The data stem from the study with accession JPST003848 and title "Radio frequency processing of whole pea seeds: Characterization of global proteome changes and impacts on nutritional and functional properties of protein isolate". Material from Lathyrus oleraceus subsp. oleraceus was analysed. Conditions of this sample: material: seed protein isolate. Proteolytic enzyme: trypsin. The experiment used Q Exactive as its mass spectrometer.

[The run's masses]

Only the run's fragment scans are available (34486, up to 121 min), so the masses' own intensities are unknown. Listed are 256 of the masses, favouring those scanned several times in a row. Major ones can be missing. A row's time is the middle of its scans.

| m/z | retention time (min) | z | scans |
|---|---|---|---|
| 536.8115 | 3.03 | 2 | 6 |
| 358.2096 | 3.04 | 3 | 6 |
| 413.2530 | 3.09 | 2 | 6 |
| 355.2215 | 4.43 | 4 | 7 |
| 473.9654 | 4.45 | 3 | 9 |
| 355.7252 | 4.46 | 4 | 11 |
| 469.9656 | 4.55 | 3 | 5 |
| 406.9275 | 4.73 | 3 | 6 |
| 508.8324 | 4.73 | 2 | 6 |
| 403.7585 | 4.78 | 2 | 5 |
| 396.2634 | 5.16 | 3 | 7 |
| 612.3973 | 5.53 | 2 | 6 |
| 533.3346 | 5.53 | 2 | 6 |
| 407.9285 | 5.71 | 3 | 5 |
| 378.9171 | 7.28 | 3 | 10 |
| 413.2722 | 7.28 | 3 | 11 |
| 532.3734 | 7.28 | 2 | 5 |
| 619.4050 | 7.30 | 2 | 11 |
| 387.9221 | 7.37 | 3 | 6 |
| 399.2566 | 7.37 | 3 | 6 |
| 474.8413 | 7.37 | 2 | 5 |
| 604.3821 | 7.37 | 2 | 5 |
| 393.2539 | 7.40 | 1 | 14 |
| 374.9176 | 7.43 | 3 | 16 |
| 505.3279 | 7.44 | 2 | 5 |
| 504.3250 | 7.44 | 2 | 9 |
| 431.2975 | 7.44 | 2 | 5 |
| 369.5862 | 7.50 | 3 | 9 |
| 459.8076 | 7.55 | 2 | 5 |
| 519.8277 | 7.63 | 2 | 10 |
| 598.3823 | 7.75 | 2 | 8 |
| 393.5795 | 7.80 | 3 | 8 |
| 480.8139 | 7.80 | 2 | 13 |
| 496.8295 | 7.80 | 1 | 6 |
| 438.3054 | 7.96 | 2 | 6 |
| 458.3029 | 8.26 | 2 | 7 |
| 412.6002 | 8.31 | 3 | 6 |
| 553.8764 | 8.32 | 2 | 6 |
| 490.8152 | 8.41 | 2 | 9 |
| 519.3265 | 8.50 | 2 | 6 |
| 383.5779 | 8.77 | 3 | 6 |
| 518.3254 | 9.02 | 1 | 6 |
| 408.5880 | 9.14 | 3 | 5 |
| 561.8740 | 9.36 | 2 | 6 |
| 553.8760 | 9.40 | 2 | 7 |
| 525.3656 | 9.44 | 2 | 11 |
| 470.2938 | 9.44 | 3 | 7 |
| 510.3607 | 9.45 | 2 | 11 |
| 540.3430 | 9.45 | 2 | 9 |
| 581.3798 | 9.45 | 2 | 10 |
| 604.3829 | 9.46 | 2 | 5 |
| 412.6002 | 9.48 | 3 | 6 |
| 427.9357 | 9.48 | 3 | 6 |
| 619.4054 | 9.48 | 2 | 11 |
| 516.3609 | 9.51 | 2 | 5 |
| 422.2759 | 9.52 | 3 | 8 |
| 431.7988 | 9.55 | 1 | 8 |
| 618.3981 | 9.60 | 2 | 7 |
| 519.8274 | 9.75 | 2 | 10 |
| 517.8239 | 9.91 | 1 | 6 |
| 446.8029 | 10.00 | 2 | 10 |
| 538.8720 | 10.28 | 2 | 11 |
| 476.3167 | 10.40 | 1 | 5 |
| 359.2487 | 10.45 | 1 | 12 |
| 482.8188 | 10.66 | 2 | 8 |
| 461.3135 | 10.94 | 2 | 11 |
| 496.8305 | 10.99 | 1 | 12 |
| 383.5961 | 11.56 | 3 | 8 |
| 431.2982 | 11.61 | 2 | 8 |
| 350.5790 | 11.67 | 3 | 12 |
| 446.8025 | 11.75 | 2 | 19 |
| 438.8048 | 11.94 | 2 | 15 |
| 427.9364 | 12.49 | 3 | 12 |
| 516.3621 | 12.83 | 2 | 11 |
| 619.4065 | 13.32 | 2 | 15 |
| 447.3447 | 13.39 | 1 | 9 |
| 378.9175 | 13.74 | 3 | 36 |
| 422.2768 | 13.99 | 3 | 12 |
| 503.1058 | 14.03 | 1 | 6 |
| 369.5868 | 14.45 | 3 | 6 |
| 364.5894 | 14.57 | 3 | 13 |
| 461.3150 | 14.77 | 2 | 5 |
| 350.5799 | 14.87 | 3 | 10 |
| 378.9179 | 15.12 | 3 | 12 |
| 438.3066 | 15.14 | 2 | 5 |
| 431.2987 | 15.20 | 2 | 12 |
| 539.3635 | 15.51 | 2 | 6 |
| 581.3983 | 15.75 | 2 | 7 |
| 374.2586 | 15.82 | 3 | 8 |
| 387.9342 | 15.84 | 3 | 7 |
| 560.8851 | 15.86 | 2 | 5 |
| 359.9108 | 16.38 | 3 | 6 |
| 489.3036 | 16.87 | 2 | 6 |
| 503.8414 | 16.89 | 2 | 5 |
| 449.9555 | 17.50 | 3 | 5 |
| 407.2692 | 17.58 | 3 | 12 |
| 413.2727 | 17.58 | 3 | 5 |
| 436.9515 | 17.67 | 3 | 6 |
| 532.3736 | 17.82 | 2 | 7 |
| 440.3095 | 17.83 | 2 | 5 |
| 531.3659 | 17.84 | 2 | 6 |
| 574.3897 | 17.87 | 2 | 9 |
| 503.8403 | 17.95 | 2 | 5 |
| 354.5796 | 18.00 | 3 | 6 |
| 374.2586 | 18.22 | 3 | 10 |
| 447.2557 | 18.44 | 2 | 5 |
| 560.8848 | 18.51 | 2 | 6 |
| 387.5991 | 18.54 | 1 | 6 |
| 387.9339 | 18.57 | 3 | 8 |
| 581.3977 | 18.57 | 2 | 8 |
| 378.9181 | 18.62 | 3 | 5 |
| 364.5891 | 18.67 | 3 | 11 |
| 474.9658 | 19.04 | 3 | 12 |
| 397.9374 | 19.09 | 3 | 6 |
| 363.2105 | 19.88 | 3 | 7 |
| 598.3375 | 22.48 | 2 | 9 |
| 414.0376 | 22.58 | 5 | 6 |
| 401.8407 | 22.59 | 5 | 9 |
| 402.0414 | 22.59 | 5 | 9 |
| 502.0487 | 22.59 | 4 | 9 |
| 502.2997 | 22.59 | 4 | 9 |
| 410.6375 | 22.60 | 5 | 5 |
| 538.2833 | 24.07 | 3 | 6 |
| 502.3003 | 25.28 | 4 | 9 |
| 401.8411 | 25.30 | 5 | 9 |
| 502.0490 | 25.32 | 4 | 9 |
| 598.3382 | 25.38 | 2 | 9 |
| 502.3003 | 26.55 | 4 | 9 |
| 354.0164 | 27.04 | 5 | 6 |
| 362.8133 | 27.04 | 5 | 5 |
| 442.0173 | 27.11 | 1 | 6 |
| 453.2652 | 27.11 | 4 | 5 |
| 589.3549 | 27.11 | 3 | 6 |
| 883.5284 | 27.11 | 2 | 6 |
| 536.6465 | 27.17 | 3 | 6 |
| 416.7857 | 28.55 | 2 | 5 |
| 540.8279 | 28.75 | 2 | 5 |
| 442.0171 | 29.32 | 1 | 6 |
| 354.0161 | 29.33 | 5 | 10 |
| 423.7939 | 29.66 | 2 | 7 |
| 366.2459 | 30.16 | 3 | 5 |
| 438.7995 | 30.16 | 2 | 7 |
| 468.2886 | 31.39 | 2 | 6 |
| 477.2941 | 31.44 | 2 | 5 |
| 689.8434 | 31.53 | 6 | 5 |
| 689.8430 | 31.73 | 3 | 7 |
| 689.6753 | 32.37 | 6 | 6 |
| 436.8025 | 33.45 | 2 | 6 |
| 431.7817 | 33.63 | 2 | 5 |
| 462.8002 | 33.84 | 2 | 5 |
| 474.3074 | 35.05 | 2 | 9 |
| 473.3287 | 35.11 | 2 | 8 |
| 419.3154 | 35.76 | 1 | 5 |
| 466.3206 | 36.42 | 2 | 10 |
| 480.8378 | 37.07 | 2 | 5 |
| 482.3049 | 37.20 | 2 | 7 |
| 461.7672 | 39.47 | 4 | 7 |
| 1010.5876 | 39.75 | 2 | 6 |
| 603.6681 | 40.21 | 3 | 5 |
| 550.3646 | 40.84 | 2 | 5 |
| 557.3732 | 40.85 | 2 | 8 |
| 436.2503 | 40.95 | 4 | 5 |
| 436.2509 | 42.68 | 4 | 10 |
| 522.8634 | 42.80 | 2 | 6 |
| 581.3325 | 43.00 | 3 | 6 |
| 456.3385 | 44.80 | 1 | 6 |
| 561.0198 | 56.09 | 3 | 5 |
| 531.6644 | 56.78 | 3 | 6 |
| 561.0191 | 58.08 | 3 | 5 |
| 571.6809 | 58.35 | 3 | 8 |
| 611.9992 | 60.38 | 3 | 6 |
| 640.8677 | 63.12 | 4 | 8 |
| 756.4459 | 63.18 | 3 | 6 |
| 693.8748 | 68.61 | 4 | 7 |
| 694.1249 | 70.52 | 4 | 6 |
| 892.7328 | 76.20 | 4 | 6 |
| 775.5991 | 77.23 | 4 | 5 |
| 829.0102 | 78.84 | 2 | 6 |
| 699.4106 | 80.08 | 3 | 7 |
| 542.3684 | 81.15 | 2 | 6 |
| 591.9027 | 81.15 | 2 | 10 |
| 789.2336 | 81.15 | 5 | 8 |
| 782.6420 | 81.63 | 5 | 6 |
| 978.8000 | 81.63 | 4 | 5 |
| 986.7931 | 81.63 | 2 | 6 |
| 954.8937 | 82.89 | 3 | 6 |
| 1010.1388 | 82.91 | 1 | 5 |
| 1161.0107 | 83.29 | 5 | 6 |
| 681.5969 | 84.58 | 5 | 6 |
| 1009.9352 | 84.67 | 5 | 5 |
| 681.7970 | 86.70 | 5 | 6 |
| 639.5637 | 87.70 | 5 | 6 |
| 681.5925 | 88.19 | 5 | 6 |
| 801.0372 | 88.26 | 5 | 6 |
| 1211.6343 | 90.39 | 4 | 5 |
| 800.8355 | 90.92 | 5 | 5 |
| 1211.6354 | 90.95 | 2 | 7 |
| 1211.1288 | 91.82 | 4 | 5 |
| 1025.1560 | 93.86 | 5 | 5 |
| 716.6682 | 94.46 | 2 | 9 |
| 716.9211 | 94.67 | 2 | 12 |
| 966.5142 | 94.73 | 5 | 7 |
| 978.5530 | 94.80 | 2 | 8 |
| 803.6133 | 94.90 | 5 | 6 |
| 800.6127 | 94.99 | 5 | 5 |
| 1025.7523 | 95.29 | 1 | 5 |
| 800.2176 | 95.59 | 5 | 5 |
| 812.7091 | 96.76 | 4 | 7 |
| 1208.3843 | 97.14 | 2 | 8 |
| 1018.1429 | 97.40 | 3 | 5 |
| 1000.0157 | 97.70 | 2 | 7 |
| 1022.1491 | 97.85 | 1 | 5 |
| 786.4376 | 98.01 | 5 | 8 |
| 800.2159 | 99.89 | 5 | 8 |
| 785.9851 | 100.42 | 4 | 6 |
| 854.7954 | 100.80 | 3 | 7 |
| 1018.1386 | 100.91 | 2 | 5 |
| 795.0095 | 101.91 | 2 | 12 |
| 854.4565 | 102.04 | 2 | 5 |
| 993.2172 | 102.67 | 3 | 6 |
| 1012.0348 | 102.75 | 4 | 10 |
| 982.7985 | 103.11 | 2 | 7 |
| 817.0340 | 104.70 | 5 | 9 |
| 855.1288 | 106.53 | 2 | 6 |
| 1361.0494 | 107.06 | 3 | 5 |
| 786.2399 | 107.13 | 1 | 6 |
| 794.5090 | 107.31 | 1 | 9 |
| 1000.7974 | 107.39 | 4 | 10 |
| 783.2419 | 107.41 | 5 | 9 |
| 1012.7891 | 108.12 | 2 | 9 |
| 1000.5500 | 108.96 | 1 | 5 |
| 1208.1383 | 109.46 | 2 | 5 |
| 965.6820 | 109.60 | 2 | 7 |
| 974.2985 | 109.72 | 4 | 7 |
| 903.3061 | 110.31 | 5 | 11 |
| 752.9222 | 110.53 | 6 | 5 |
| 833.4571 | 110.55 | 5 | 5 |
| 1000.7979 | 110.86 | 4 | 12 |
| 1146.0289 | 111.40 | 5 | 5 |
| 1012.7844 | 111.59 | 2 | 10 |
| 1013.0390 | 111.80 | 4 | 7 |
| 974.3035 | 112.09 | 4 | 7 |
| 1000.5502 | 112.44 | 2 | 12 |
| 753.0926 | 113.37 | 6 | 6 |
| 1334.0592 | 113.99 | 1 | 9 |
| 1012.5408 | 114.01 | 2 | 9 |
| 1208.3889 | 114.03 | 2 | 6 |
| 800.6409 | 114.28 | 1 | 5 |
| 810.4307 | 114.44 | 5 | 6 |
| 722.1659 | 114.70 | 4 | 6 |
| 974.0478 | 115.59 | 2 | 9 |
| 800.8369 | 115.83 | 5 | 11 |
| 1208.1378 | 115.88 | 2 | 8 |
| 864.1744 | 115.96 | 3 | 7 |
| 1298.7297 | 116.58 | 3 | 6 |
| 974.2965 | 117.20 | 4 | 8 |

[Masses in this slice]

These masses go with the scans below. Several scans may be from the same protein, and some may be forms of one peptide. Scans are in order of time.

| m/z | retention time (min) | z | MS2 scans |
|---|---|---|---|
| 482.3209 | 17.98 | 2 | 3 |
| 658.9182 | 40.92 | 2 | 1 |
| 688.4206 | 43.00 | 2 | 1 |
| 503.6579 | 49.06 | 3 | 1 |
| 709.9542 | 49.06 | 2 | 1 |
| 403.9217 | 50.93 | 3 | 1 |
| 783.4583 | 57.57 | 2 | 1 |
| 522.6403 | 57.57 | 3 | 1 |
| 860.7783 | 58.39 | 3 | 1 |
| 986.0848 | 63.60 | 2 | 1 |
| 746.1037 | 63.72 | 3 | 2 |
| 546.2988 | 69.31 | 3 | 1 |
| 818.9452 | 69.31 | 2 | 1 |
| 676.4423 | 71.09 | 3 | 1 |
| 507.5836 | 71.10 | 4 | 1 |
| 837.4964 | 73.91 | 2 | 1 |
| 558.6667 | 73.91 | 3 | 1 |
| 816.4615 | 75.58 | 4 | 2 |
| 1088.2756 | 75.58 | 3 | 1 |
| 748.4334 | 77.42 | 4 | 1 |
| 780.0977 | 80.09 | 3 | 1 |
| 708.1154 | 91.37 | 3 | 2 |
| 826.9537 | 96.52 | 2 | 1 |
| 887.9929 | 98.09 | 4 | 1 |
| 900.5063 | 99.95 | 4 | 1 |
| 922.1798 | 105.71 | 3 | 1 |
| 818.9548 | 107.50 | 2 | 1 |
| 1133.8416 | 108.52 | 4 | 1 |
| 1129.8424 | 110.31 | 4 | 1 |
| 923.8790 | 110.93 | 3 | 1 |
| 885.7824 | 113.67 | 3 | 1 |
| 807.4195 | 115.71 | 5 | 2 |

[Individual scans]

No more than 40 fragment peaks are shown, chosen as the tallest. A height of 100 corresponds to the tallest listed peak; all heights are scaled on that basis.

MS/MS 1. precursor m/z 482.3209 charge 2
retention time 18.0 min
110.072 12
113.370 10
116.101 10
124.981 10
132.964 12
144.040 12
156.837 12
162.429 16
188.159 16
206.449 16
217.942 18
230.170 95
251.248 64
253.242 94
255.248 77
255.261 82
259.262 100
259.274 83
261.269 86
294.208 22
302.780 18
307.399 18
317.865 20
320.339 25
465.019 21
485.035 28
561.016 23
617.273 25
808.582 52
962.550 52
Explained peaks: none
Suggested sequence: unassigned

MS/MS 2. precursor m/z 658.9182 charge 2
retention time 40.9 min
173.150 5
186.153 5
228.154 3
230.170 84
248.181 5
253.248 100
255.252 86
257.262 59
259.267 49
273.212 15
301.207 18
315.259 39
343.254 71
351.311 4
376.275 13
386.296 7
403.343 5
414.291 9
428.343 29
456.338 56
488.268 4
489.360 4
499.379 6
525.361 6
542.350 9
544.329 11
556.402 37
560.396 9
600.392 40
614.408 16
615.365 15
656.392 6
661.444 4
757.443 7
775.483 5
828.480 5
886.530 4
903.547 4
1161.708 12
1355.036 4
Explained peaks:
mz,ion
230.170,whole tag
273.212,a1
301.207,b1
376.275,y1
386.296,a2
414.291,b2
489.360,y2
542.350,b3
560.396,y3
656.392,b4
661.444,y4
757.443,b5
775.483,y5
828.480,b6
903.547,y6
Suggested sequence: [TMT6plex]-ALQNTALK[TMT6plex]
Est. probability: 90%

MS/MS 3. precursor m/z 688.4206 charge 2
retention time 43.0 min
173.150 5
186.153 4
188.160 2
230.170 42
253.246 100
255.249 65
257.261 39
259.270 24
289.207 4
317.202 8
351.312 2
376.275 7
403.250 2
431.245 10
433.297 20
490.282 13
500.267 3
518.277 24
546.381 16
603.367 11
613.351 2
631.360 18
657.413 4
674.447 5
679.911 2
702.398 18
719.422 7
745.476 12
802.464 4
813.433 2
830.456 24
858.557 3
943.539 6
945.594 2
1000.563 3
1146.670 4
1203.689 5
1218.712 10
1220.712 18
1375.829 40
Explained peaks:
mz,ion
230.170,whole tag
289.207,a1
317.202,b1
376.275,y1
403.250,a2
431.245,b2
433.297,y2
490.282,a3
500.267,b3-H2O
518.277,b3
546.381,y3
603.367,a4
613.351,b4-H2O
631.360,b4
657.413,y4-NH3
679.911,prec-NH3++
702.398,b5
745.476,y5
802.464,a6
813.433,b6-NH3
830.456,b6
858.557,y6
943.539,b7
945.594,y7
1000.563,b8
1375.829,prec
Suggested sequence: [TMT6plex]-SNSLAQLGK[TMT6plex]
Est. probability: 99%

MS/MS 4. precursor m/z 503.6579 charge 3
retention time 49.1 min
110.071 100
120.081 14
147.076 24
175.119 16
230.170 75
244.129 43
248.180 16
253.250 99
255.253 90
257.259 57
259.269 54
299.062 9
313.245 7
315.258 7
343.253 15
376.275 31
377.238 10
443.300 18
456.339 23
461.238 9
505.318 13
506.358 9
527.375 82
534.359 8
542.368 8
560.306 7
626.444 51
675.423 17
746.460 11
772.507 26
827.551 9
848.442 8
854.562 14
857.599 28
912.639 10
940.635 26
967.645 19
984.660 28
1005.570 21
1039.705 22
Explained peaks:
mz,ion
110.071,Imm-H
230.170,whole tag
315.258,a1
343.253,b1
376.275,y1
456.339,b2
505.318,y2
527.375,b3
626.444,b4
675.423,y4
746.460,y5
Suggested sequence: [TMT6plex]-LIAVHAGLEK[TMT6plex]
Est. probability: 99%

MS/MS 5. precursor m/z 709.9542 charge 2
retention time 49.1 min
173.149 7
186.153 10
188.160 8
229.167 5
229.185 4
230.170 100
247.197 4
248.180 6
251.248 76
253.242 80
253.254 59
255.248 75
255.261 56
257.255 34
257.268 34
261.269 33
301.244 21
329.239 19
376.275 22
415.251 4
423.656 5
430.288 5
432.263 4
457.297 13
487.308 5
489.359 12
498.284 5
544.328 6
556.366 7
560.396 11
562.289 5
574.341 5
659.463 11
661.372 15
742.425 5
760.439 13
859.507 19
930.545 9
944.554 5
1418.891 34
Explained peaks:
mz,ion
230.170,whole tag
301.244,a1
329.239,b1
376.275,y1
430.288,b2
487.308,b3
489.359,y2
560.396,y3
574.341,b4
659.463,y4
661.372,b5
742.425,b6-H2O
760.439,b6
859.507,b7
930.545,b8
1418.891,prec
Suggested sequence: [TMT6plex]-VTGSSVVAIK[TMT6plex]
Est. probability: 99%

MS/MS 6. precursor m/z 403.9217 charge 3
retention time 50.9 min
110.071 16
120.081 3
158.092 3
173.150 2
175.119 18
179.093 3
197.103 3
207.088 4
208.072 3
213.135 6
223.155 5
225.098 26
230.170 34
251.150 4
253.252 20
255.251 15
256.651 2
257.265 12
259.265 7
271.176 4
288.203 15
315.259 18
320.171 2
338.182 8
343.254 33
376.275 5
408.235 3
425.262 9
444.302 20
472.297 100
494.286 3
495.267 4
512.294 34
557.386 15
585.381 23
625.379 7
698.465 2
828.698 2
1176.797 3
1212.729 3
Explained peaks:
mz,ion
110.071,Imm-H
158.092,y1-NH3
175.119,y1
197.103,internal-SH-CO
207.088,internal-SH-H2O
213.135,y3++
223.155,internal-HI-CO
225.098,internal-SH
230.170,whole tag
251.150,internal-HI
256.651,y4++
271.176,y2-NH3
288.203,y2
315.259,a1
320.171,internal-LSH-H2O
338.182,internal-LSH
343.254,b1
408.235,y3-NH3
425.262,y3
444.302,a2
472.297,b2
494.286,y4-H2O
495.267,y4-NH3
512.294,y4
557.386,a3
585.381,b3
625.379,y5
698.465,b4
Suggested sequence: [TMT6plex]-IELLSHIR
Est. probability: 99%

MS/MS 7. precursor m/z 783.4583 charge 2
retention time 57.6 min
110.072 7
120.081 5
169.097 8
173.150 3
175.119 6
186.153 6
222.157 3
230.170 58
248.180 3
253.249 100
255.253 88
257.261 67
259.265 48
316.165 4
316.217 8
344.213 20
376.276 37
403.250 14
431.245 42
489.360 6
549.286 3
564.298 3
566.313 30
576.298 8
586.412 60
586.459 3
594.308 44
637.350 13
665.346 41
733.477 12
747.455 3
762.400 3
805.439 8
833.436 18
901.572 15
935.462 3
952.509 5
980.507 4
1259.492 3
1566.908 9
Explained peaks:
mz,ion
120.081,Imm-F
169.097,internal-AP
230.170,whole tag
316.165,internal-PAF
316.217,a1
344.213,b1
376.276,y1
403.250,a2
431.245,b2
489.360,y2
566.313,a3
576.298,b3-H2O
586.412,y3
594.308,b3
637.350,a4
665.346,b4
733.477,y4
762.400,b5
805.439,a6
833.436,b6
901.572,y6
952.509,a7
980.507,b7
Suggested sequence: [TMT6plex]-NSYAPAFPLK[TMT6plex]
Est. probability: 99%

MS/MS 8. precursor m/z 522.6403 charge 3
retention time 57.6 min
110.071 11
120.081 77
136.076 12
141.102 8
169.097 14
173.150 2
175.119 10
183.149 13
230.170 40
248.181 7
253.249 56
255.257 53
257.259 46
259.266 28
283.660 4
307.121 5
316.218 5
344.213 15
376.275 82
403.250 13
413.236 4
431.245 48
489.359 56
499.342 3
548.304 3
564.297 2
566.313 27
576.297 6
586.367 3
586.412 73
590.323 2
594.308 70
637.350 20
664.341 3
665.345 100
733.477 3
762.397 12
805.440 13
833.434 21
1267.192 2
Same neutral mass as scan 7, at another charge and at about the same time. Shared peaks include scan 7's b3, b4, b5, b6, y1, y2, y3 and y4.
Explained peaks:
mz,ion
120.081,Imm-F
136.076,Imm-Y
141.102,internal-AP-CO
169.097,internal-AP
230.170,whole tag
316.218,a1
344.213,b1
376.275,y1
403.250,a2
413.236,b2-H2O
431.245,b2
489.359,y2
566.313,a3
576.297,b3-H2O
586.412,y3
594.308,b3
637.350,a4
665.345,b4
733.477,y4
762.397,b5
805.440,a6
833.434,b6
Suggested sequence: [TMT6plex]-NSYAPAFPLK[TMT6plex]
Est. probability: 99%

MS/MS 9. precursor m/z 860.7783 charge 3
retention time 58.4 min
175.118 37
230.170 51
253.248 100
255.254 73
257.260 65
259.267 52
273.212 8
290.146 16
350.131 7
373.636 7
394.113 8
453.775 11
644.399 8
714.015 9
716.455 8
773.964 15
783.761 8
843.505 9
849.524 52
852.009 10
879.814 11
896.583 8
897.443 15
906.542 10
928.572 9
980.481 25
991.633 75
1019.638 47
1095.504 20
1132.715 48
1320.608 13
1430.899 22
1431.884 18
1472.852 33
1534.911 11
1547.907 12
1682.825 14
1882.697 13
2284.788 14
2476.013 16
Explained peaks:
mz,ion
175.118,y1
230.170,whole tag
453.775,b4++
849.524,b3
897.443,y9
906.542,b4
980.481,y10-CH4SO
991.633,a5
1019.638,b5
1095.504,y11-CH4SO
1132.715,b6
1472.852,b10-CH4SO
Suggested sequence: [TMT6plex]-FK[TMT6plex]DGILM[Oxidation]AADM[Oxidation]GGSYGSTLR
Est. probability: 90%

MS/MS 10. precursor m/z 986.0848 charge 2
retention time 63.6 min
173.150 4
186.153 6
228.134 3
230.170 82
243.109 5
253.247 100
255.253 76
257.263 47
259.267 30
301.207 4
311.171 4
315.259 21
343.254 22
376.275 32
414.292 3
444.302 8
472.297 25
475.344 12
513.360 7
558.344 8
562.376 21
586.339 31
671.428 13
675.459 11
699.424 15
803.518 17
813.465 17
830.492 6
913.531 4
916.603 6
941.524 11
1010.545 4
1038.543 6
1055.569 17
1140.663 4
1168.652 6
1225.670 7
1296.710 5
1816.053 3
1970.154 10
Explained peaks:
mz,ion
228.134,internal-NL
230.170,whole tag
243.109,internal-NQ
315.259,a1
343.254,b1
376.275,y1
444.302,a2
472.297,b2
475.344,y2
558.344,a3
562.376,y3
586.339,b3
671.428,a4
675.459,y4
699.424,b4
803.518,y6
813.465,b5
913.531,a6
916.603,y7
941.524,b6
1038.543,b7-NH3
1055.569,b7
1140.663,a8
1168.652,b8
1225.670,b9
1296.710,b10
Suggested sequence: [TMT6plex]-IENLNQNIGALSVK[TMT6plex]
Est. probability: 99%

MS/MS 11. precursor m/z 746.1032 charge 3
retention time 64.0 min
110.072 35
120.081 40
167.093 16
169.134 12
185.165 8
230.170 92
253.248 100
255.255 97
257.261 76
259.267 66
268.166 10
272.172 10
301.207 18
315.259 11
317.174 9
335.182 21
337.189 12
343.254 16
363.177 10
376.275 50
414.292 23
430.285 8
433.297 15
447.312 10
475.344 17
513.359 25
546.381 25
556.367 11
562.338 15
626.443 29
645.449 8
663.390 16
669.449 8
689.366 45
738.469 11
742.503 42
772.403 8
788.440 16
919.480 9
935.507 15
Explained peaks: none
Suggested sequence: none found

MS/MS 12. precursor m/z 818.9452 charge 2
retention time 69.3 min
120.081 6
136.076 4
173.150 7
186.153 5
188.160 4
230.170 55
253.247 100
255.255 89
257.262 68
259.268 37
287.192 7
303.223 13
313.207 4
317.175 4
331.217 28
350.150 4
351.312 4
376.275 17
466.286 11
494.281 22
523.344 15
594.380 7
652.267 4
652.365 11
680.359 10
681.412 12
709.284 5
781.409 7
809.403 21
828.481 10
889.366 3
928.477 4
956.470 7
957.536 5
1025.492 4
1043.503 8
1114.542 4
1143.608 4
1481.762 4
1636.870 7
Explained peaks:
mz,ion
120.081,Imm-F
136.076,Imm-Y
230.170,whole tag
303.223,a1
331.217,b1
376.275,y1
466.286,a2
494.281,b2
523.344,y2
594.380,y3
652.365,a3
680.359,b3
681.412,y4
781.409,a4
809.403,b4
828.481,y5
928.477,a5
956.470,b5
1025.492,b6-H2O
1043.503,b6
1114.542,b7
1143.608,y7
1636.870,prec
Suggested sequence: [TMT6plex]-TYWEFSAFK[TMT6plex]
Est. probability: 99%

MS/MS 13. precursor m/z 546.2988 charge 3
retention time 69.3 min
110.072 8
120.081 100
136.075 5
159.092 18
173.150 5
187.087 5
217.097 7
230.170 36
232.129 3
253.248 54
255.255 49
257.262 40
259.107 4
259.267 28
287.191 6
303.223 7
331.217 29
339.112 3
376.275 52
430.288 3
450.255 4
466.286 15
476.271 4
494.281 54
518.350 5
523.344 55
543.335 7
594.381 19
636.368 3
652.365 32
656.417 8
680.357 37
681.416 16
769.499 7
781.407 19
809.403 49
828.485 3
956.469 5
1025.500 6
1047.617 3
Same neutral mass as scan 12, at another charge and at about the same time. The peaks in common include that scan's b3, b4, b5, y1, y2, y3, y4 and y5.
Explained peaks:
mz,ion
120.081,Imm-F
136.075,Imm-Y
159.092,Imm-W
230.170,whole tag
303.223,a1
331.217,b1
376.275,y1
466.286,a2
476.271,b2-H2O
494.281,b2
523.344,y2
594.381,y3
652.365,a3
680.357,b3
681.416,y4
781.407,a4
809.403,b4
828.485,y5
956.469,b5
1025.500,b6-H2O
Suggested sequence: [TMT6plex]-TYWEFSAFK[TMT6plex]
Est. probability: 99%

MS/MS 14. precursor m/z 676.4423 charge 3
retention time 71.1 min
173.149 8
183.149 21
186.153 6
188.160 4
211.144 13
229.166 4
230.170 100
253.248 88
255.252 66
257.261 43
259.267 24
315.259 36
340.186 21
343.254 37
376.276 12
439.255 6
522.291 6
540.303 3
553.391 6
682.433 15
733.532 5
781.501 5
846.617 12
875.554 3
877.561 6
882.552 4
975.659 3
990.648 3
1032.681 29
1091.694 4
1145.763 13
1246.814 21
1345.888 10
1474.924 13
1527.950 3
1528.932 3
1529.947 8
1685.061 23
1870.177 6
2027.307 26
Explained peaks:
mz,ion
230.170,whole tag
315.259,a1
340.186,internal-PIE
343.254,b1
376.276,y1
439.255,internal-PIEV
540.303,internal-PIEVT
553.391,b3
682.433,b4
733.532,y2
781.501,b5
846.617,y3
882.552,b6
975.659,y4
1032.681,y5
1145.763,y6
1246.814,y7
1345.888,y8
1474.924,y9
1685.061,y11
2027.307,prec
Suggested sequence: [TMT6plex]-LPIEVTIGELK[TMT6plex]K[TMT6plex]
Est. probability: 99%

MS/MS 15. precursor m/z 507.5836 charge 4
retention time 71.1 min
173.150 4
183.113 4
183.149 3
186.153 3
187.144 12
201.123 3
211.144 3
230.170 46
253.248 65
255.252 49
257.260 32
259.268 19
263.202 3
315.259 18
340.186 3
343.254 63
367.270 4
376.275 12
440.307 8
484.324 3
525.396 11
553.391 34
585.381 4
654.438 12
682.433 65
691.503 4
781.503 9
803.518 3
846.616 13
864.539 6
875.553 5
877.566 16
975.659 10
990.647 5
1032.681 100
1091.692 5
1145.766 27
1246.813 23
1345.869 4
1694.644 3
Same neutral mass as scan 14, in a different charge state and at about the same time. The peaks in common include that scan's b5, y1, y3, y4, y5, y6, y7 and y8.
Explained peaks:
mz,ion
183.113,internal-VT-H2O
183.149,internal-PI-CO
201.123,internal-VT
211.144,internal-PI
230.170,whole tag
315.259,a1
340.186,internal-PIE
343.254,b1
367.270,y2++
376.275,y1
440.307,b2
525.396,a3
553.391,b3
654.438,a4
682.433,b4
781.503,b5
846.616,y3
864.539,b6-H2O
975.659,y4
1032.681,y5
1145.766,y6
1246.813,y7
1345.869,y8
Suggested sequence: [TMT6plex]-LPIEVTIGELK[TMT6plex]K[TMT6plex]
Est. probability: 99%

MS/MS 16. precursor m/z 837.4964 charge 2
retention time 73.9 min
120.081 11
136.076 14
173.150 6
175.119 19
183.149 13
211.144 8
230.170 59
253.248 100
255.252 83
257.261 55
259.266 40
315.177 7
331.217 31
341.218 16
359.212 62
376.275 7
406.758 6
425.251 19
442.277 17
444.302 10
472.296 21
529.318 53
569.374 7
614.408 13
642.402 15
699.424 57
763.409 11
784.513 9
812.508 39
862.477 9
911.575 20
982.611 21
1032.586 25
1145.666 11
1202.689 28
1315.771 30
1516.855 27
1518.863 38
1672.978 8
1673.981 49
Explained peaks:
mz,ion
136.076,Imm-Y
175.119,y1
183.149,internal-PL-CO
211.144,internal-PL
230.170,whole tag
331.217,a1
341.218,internal-LGIG
359.212,b1
425.251,y4-NH3
442.277,y4
444.302,a2
472.296,b2
529.318,b3
614.408,a4
642.402,b4
699.424,b5
763.409,y7
784.513,a6
812.508,b6
862.477,y8
911.575,b7
982.611,b8
1032.586,y10
1145.666,b9
1202.689,y12
1315.771,y13
1673.981,prec
Suggested sequence: [TMT6plex]-ELGIGIVAYSPLGR
Est. probability: 99%

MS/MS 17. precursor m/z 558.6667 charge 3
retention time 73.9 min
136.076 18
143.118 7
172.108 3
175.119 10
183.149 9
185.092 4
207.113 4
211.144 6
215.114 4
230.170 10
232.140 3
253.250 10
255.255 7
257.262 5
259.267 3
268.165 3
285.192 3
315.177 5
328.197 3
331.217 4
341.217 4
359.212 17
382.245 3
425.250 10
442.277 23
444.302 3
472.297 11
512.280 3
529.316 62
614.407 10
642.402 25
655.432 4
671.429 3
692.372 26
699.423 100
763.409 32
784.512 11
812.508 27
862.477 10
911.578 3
The same neutral mass as scan 16, in a different charge state and at about the same time. Shared peaks include scan 16's b4, b5, b6, b7, y1, y4, y7 and y8.
Explained peaks:
mz,ion
136.076,Imm-Y
175.119,y1
183.149,internal-PL-CO
185.092,internal-SP
211.144,internal-PL
215.114,y2-NH3
230.170,whole tag
232.140,y2
268.165,internal-PLG
328.197,y3-NH3
331.217,a1
341.217,internal-LGIG
359.212,b1
425.250,y4-NH3
442.277,y4
444.302,a2
472.297,b2
512.280,y5-NH3
529.316,b3
614.407,a4
642.402,b4
671.429,a5
692.372,y6
699.423,b5
763.409,y7
784.512,a6
812.508,b6
862.477,y8
911.578,b7
Suggested sequence: [TMT6plex]-ELGIGIVAYSPLGR
Est. probability: 99%

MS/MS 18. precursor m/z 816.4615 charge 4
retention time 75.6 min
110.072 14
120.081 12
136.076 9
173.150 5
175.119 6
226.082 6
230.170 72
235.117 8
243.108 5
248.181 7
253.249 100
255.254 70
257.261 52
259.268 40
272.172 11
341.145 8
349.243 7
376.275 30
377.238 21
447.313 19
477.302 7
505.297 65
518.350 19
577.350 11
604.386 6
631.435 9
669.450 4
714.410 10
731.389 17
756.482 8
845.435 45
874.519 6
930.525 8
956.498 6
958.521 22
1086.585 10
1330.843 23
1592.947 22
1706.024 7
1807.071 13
Explained peaks:
mz,ion
120.081,Imm-F
230.170,whole tag
243.108,internal-QN
341.145,internal-PEN
349.243,a1
376.275,y1
377.238,b1
447.313,y2
477.302,a2
505.297,b2
518.350,y3
631.435,y4
731.389,b4
845.435,b5
874.519,y6
930.525,a6
958.521,b6
1086.585,b7
1330.843,y8
1592.947,y10
1706.024,y11
1807.071,y12
Suggested sequence: [TMT6plex]-FQPENLQQNQTIFDK[TMT6plex]VNELAAK[TMT6plex]
Est. probability: 99%

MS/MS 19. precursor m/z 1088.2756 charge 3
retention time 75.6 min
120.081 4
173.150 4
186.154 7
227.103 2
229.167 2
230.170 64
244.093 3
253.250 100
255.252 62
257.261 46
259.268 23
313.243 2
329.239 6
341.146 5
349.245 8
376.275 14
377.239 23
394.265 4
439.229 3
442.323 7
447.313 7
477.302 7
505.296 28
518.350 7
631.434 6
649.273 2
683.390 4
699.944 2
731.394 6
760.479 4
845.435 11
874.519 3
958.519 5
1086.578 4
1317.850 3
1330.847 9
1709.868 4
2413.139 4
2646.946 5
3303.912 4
The same neutral mass as scan 18, in a different charge state and at about the same time. The peaks in common include that scan's b6, b7, y1, y2, y3, y4, y6 and y8.
Explained peaks:
mz,ion
120.081,Imm-F
230.170,whole tag
341.146,internal-PEN
349.245,a1
376.275,y1
377.239,b1
447.313,y2
477.302,a2
505.296,b2
518.350,y3
631.434,y4
731.394,b4
760.479,y5
845.435,b5
874.519,y6
958.519,b6
1086.578,b7
1330.847,y8
Suggested sequence: [TMT6plex]-FQPENLQQNQTIFDK[TMT6plex]VNELAAK[TMT6plex]
Est. probability: 99%

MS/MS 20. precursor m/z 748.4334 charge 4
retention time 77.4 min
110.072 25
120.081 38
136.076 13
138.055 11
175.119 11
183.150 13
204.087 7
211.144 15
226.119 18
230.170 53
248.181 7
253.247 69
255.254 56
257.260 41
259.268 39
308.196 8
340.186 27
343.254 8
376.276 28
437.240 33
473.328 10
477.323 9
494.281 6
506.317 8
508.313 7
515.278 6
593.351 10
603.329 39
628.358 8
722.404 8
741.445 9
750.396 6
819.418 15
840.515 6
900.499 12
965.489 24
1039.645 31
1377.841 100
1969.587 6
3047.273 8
Explained peaks:
mz,ion
120.081,Imm-F
230.170,whole tag
308.196,internal-LPP
340.186,internal-PLE
376.276,y1
437.240,internal-PPLE
473.328,y2
603.329,b4
722.404,a5
750.396,b5
819.418,b6-H2O
965.489,b7
1039.645,y7
1377.841,y10
Suggested sequence: [TMT6plex]-TTGNFSQLPPLEVPQLPEALRPK[TMT6plex]
Est. probability: 90%

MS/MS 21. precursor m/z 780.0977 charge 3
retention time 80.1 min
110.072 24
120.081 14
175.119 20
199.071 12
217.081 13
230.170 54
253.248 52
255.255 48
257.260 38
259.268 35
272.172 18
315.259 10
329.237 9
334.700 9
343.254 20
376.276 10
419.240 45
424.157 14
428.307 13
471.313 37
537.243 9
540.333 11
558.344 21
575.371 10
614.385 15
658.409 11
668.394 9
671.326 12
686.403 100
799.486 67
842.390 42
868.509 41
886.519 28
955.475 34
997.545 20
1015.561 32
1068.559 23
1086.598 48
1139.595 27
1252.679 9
Explained peaks:
mz,ion
110.072,Imm-H
120.081,Imm-F
175.119,y1
199.071,internal-SE-H2O
217.081,internal-SE
230.170,whole tag
272.172,y2
315.259,a1
343.254,b1
419.240,y3
424.157,internal-GNHD
471.313,b2
540.333,b3-H2O
558.344,b3
658.409,a4
668.394,b4-H2O
671.326,y5
686.403,b4
799.486,b5
842.390,y7
868.509,b6-H2O
886.519,b6
955.475,y8
997.545,b7-H2O
1015.561,b7
1068.559,y9
1086.598,b8
1139.595,y10
1252.679,y11
Suggested sequence: [TMT6plex]-IQSQLSEALAIIGNHDFPR
Est. probability: 99%

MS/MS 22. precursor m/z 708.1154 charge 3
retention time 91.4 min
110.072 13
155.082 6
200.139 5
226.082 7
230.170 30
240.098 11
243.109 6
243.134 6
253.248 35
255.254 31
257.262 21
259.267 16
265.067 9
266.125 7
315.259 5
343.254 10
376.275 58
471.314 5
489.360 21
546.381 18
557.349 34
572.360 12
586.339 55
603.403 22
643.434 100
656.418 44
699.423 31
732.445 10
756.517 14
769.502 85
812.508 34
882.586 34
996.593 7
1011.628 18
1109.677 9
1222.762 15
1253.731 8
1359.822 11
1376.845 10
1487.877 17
Explained peaks:
mz,ion
155.082,internal-PG
230.170,whole tag
243.109,internal-QN
243.134,internal-IE
315.259,a1
343.254,b1
376.275,y1
489.360,y2
546.381,y3
557.349,b3
643.434,y4
656.418,b4
756.517,y5
769.502,b5
882.586,b6
1011.628,b7
1253.731,b9
Suggested sequence: [TMT6plex]-IVDVLIEQNIIPGIK[TMT6plex]
Est. probability: 99%
Probably mixed in: [TMT6plex]-LQDILPSIIHQLGPDNLENLK[TMT6plex], charge 4, m/z 707.92; its peaks: b2 471.314, b3 586.339, y3 603.403, b4 699.423, y4 732.445, b5 812.508, b7 996.593, b8 1109.677, b9 1222.762, b10 1359.822, b11 1487.877

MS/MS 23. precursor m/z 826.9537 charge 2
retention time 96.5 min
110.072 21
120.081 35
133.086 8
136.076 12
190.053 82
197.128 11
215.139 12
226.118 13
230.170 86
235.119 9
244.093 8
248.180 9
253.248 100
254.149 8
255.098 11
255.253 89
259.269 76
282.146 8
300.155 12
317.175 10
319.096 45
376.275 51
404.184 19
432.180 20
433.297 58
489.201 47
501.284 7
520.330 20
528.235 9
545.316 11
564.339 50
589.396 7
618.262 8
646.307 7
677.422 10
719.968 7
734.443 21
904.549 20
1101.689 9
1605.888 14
Explained peaks:
mz,ion
120.081,Imm-F
190.053,b1
230.170,whole tag
255.098,b2-CH4SO
282.146,internal-EIG-H2O
300.155,internal-EIG
319.096,b2
376.275,y1
404.184,a3
432.180,b3
433.297,y2
489.201,b4
564.339,y3
618.262,b5-H2O
677.422,y4
734.443,y5
904.549,y7
Suggested sequence: [Acetyl]-M[Oxidation]EIGFLGLGIMGK[TMT6plex]
Est. probability: 99%

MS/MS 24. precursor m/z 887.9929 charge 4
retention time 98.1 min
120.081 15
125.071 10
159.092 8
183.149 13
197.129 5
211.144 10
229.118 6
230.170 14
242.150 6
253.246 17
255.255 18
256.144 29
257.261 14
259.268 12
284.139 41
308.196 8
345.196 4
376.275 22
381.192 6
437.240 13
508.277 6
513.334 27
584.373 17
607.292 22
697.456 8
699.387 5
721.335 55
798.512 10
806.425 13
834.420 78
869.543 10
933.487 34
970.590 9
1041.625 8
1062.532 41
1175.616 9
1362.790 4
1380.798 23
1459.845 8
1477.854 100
Explained peaks:
mz,ion
120.081,Imm-F
159.092,Imm-W
183.149,internal-PL-CO
211.144,internal-PL
229.118,internal-VE
230.170,whole tag
242.150,internal-LQ
256.144,internal-PW-CO
284.139,internal-PW
308.196,internal-PLP
345.196,b1
376.275,y1
381.192,internal-PWP
437.240,internal-PPLE
508.277,internal-PPLEA
513.334,y2
584.373,y3
607.292,b3
697.456,y4
721.335,b4
806.425,a5
834.420,b5
869.543,y6
933.487,b6
970.590,y7
1041.625,y8
1062.532,b7
1175.616,b8
1362.790,y11-H2O
1380.798,y11
1459.845,y12-H2O
1477.854,y12
Suggested sequence: [TMT6plex]-DFDNIVELQFGAPWPLPPLEATATLAHK[TMT6plex]
Est. probability: 90%

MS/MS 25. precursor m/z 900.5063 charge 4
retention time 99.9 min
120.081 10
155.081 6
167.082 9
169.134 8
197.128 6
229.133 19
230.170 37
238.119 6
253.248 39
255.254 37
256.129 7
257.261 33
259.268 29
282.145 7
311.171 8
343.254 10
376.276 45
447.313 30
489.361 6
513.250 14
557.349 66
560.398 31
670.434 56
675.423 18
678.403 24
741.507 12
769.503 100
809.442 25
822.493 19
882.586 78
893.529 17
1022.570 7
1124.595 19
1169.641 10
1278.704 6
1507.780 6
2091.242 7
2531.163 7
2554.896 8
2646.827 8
Explained peaks:
mz,ion
120.081,Imm-F
230.170,whole tag
376.276,y1
489.361,y2
678.403,b4
809.442,b5
1124.595,b8
Suggested sequence: [TMT6plex]-YTIAMLSDPSAALSVVFDK[TMT6plex]DGVLEEIK[TMT6plex]
Est. probability: 60%
Next best: other 40%

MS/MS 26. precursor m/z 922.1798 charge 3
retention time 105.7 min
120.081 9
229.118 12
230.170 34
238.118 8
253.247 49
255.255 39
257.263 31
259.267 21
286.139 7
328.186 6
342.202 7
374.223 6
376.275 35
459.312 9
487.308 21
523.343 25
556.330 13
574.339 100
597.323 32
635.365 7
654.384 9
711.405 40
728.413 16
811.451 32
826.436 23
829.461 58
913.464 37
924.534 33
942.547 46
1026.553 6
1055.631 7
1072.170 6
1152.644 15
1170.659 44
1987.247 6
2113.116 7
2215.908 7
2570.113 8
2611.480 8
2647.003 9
Explained peaks:
mz,ion
120.081,Imm-F
229.118,internal-LD
230.170,whole tag
286.139,internal-DLG
328.186,internal-LDV
342.202,internal-LLD
374.223,b2
376.275,y1
459.312,a3
487.308,b3
523.343,y2
556.330,b4-H2O
574.339,b4
597.323,internal-PGTLLD
654.384,y3
711.405,y4
728.413,b6
811.451,b7-H2O
826.436,y5
829.461,b7
913.464,y6
924.534,b8-H2O
942.547,b8
1026.553,y7
1055.631,b9
1152.644,b10-H2O
1170.659,b10
Suggested sequence: [TMT6plex]-SGLSPGTLLDVLDLGAISN[Deamidated]GMFK[TMT6plex]
Est. probability: 99%

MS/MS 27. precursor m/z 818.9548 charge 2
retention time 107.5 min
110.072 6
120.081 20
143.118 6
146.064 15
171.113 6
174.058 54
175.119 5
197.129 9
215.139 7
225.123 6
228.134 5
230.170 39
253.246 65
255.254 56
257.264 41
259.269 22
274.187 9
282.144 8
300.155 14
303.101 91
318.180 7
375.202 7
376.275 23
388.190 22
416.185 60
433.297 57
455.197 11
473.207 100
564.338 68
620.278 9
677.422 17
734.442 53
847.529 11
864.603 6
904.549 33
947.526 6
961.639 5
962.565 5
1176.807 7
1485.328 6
Relative to scan 23, this peptide measures about 16.00 Da lighter. Shared peaks include scan 23's y1, y2, y3, y4, y5 and y7. Moved by the same mass: that scan's b1 to 174.058, b2 to 303.101, b3 to 416.185, b4 to 473.207.
Explained peaks:
mz,ion
120.081,Imm-F
143.118,internal-IG-CO
146.064,a1
171.113,internal-IG
174.058,b1
228.134,internal-GLG
230.170,whole tag
282.144,internal-EIG-H2O
300.155,internal-EIG
303.101,b2
318.180,internal-IGF
375.202,internal-GFLG
376.275,y1
388.190,a3
416.185,b3
433.297,y2
455.197,b4-H2O
473.207,b4
564.338,y3
620.278,b5
677.422,y4
734.442,y5
847.529,y6
904.549,y7
Suggested sequence: [Acetyl]-MEIGFLGLGIMGK[TMT6plex]
Est. probability: 99%

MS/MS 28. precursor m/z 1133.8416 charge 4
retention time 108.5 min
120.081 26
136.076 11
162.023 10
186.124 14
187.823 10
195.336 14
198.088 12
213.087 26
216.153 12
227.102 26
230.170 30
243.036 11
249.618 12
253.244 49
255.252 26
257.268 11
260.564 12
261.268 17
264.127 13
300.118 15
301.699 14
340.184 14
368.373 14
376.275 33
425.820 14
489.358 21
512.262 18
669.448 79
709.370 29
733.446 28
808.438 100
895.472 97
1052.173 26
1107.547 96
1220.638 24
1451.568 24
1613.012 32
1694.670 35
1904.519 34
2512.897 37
Explained peaks:
mz,ion
120.081,Imm-F
136.076,Imm-Y
213.087,internal-PD
227.102,internal-PE
230.170,whole tag
300.118,internal-SPD
340.184,internal-PEL
376.275,y1
489.358,y2
669.448,y4-CH4SO
709.370,b5
733.446,y4
808.438,b6
895.472,b7
1107.547,b9
1220.638,b10
Suggested sequence: [TMT6plex]-AGTSYVSPDLVNVQSFFESVIVPELQSQDVNGYPM[Oxidation]LK[TMT6plex]
Est. probability: 60%
Next best: other 40%

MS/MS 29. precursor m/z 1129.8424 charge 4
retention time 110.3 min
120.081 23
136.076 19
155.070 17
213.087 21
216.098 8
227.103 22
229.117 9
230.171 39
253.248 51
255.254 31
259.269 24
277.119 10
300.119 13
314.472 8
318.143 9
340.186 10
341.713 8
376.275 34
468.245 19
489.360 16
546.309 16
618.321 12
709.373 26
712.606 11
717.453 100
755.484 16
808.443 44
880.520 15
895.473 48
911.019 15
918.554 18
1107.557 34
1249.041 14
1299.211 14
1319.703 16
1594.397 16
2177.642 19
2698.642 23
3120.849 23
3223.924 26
Explained peaks:
mz,ion
120.081,Imm-F
136.076,Imm-Y
213.087,internal-PD
216.098,internal-QS
227.103,internal-PE
229.117,internal-DL
230.171,whole tag
277.119,internal-FE
300.119,internal-SPD
318.143,internal-GYP
340.186,internal-PEL
376.275,y1
468.245,internal-PELQ
489.360,y2
546.309,b4
709.373,b5
717.453,y4
808.443,b6
880.520,y5
895.473,b7
1107.557,b9
1319.703,b11
Suggested sequence: [TMT6plex]-AGTSYVSPDLVNVQSFFESVIVPELQSQDVNGYPMLK[TMT6plex]
Est. probability: 90%

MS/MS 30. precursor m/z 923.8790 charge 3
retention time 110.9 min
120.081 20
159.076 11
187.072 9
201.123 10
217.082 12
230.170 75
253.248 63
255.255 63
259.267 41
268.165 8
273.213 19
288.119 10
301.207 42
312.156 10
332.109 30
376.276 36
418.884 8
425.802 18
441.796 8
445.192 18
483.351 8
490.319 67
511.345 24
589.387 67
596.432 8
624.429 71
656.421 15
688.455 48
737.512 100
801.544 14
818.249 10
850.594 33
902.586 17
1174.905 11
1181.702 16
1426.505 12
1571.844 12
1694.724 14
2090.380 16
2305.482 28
Explained peaks: none
Suggested sequence: no peptide assigned

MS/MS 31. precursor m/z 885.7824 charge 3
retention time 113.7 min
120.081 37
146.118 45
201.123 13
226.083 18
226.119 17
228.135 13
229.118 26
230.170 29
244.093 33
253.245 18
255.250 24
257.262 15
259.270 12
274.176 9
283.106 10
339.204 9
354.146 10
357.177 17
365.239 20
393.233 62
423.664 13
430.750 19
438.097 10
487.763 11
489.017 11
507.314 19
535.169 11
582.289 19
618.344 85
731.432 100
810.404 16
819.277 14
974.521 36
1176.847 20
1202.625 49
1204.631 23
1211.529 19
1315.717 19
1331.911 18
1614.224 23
Explained peaks: none
Suggested sequence: none found

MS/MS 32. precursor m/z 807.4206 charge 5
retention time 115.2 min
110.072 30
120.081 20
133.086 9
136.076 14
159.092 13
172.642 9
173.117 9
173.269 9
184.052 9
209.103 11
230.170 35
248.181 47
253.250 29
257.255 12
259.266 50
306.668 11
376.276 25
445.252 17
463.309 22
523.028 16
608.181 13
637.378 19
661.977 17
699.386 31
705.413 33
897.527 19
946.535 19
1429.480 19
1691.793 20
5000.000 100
Explained peaks: none
Suggested sequence: unidentified

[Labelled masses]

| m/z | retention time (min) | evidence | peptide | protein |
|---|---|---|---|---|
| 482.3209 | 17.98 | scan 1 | unassigned | - |
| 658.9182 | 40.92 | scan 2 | [TMT6plex]-ALQNTALK[TMT6plex] | Fructose-bisphosphate aldolase 1, chloroplastic (Q01516) |
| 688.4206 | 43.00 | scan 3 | [TMT6plex]-SNSLAQLGK[TMT6plex] | Fructose-bisphosphate aldolase 1, chloroplastic (Q01516) |
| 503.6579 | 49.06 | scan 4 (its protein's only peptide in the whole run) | [TMT6plex]-LIAVHAGLEK[TMT6plex] | Tyrosine-protein phosphatase rlph2 (A0A9D5A596) (rests on one peptide) |
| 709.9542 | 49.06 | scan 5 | [TMT6plex]-VTGSSVVAIK[TMT6plex] | Proteasome subunit beta (A0A9D4YML7) |
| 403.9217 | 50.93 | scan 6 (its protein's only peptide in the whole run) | [TMT6plex]-IELLSHIR | CYP82A1 (rests on one peptide) |
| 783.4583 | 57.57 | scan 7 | [TMT6plex]-NSYAPAFPLK[TMT6plex] | Oxidoreductase glyr1 (A0A9D5AX55) |
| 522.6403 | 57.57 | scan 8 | [TMT6plex]-NSYAPAFPLK[TMT6plex] | Oxidoreductase glyr1 (A0A9D5AX55) |
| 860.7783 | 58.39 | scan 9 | [TMT6plex]-FK[TMT6plex]DGILM[Oxidation]AADM[Oxidation]GGSYGSTLR | Proteasome subunit beta (A0A9D4YML7) |
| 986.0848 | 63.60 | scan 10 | [TMT6plex]-IENLNQNIGALSVK[TMT6plex] | NADP-dependent oxidoreductase domain-containing protein (A0A9D5B148) |
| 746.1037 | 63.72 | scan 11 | unassigned | - |
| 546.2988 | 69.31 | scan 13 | [TMT6plex]-TYWEFSAFK[TMT6plex] | Proteasome subunit beta (A0A9D4YML7) |
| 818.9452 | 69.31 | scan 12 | [TMT6plex]-TYWEFSAFK[TMT6plex] | Proteasome subunit beta (A0A9D4YML7) |
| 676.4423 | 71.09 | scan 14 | [TMT6plex]-LPIEVTIGELK[TMT6plex]K[TMT6plex] | NADP-dependent oxidoreductase domain-containing protein (A0A9D5B148) |
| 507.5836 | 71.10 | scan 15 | [TMT6plex]-LPIEVTIGELK[TMT6plex]K[TMT6plex] | NADP-dependent oxidoreductase domain-containing protein (A0A9D5B148) |
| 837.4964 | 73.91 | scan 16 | [TMT6plex]-ELGIGIVAYSPLGR | NADP-dependent oxidoreductase domain-containing protein (A0A9D5B148) |
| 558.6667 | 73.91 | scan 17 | [TMT6plex]-ELGIGIVAYSPLGR | NADP-dependent oxidoreductase domain-containing protein (A0A9D5B148) |
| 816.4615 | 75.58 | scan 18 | [TMT6plex]-FQPENLQQNQTIFDK[TMT6plex]VNELAAK[TMT6plex] | NADP-dependent oxidoreductase domain-containing protein (A0A9D5B148) |
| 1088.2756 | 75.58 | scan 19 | [TMT6plex]-FQPENLQQNQTIFDK[TMT6plex]VNELAAK[TMT6plex] | NADP-dependent oxidoreductase domain-containing protein (A0A9D5B148) |
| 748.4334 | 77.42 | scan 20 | [TMT6plex]-TTGNFSQLPPLEVPQLPEALRPK[TMT6plex] | Plastid-lipid-associated protein 6 (A0A9D5A532) |
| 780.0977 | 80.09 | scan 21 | [TMT6plex]-IQSQLSEALAIIGNHDFPR | Importin N-terminal domain-containing protein (A0A9D4XN97) |
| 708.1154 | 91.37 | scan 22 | [TMT6plex]-IVDVLIEQNIIPGIK[TMT6plex] | Fructose-bisphosphate aldolase 1, chloroplastic (Q01516) |
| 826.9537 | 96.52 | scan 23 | [Acetyl]-M[Oxidation]EIGFLGLGIMGK[TMT6plex] | Oxidoreductase glyr1 (A0A9D5AX55) |
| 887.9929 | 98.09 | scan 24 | [TMT6plex]-DFDNIVELQFGAPWPLPPLEATATLAHK[TMT6plex] | Plastid-lipid-associated protein 6 (A0A9D5A532) |
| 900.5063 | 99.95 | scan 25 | [TMT6plex]-YTIAMLSDPSAALSVVFDK[TMT6plex]DGVLEEIK[TMT6plex] (uncertain) | Oxidoreductase glyr1 (A0A9D5AX55), if the peptide is right |
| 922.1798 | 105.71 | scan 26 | [TMT6plex]-SGLSPGTLLDVLDLGAISN[Deamidated]GMFK[TMT6plex] | Oxidoreductase glyr1 (A0A9D5AX55) |
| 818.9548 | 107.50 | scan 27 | [Acetyl]-MEIGFLGLGIMGK[TMT6plex] | Oxidoreductase glyr1 (A0A9D5AX55) |
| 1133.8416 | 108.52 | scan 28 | [TMT6plex]-AGTSYVSPDLVNVQSFFESVIVPELQSQDVNGYPM[Oxidation]LK[TMT6plex] (uncertain) | Importin N-terminal domain-containing protein (A0A9D4XN97), if the peptide is right |
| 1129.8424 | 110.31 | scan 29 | [TMT6plex]-AGTSYVSPDLVNVQSFFESVIVPELQSQDVNGYPMLK[TMT6plex] | Importin N-terminal domain-containing protein (A0A9D4XN97) |
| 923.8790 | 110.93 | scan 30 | unassigned | - |
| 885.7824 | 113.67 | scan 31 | unassigned | - |
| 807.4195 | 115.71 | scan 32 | unassigned | - |

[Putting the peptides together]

- Scans 2, 3 and 22: 3 peptides of Fructose-bisphosphate aldolase 1, chloroplastic (Q01516). These scans cover residues 90-104, 298-305 and 327-335 of its 356 residues.
- Scans 5, 9, 12 and 13: 3 peptides of Proteasome subunit beta (KIW84_010986, A0A9D4YML7). These scans cover residues 15-44 and 214-222 of its 232 residues.
- Scans 7, 8, 23, 26 and 27: 3 peptides of Oxidoreductase glyr1 (KIW84_045388, A0A9D5AX55). These scans cover residues 1-13, 193-215 and 224-233 of its 284 residues. Scan 25 may belong here too.
- Scans 10, 14, 15, 16, 17, 18 and 19: 4 peptides of NADP-dependent oxidoreductase domain-containing protein (KIW84_035721, A0A9D5B148). These scans cover residues 213-224, 277-290, 315-336 and 365-378 of its 420 residues.
- Scans 20 and 24: 2 peptides of Plastid-lipid-associated protein 6 (KIW84_063637, A0A9D5A532). These scans cover residues 170-197 and 217-239 of its 272 residues.
- Scans 21 and 29: 2 peptides of Importin N-terminal domain-containing protein (KIW84_045479, A0A9D4XN97). These scans cover residues 105-123 and 448-484 of its 970 residues. Scan 28 may belong here too.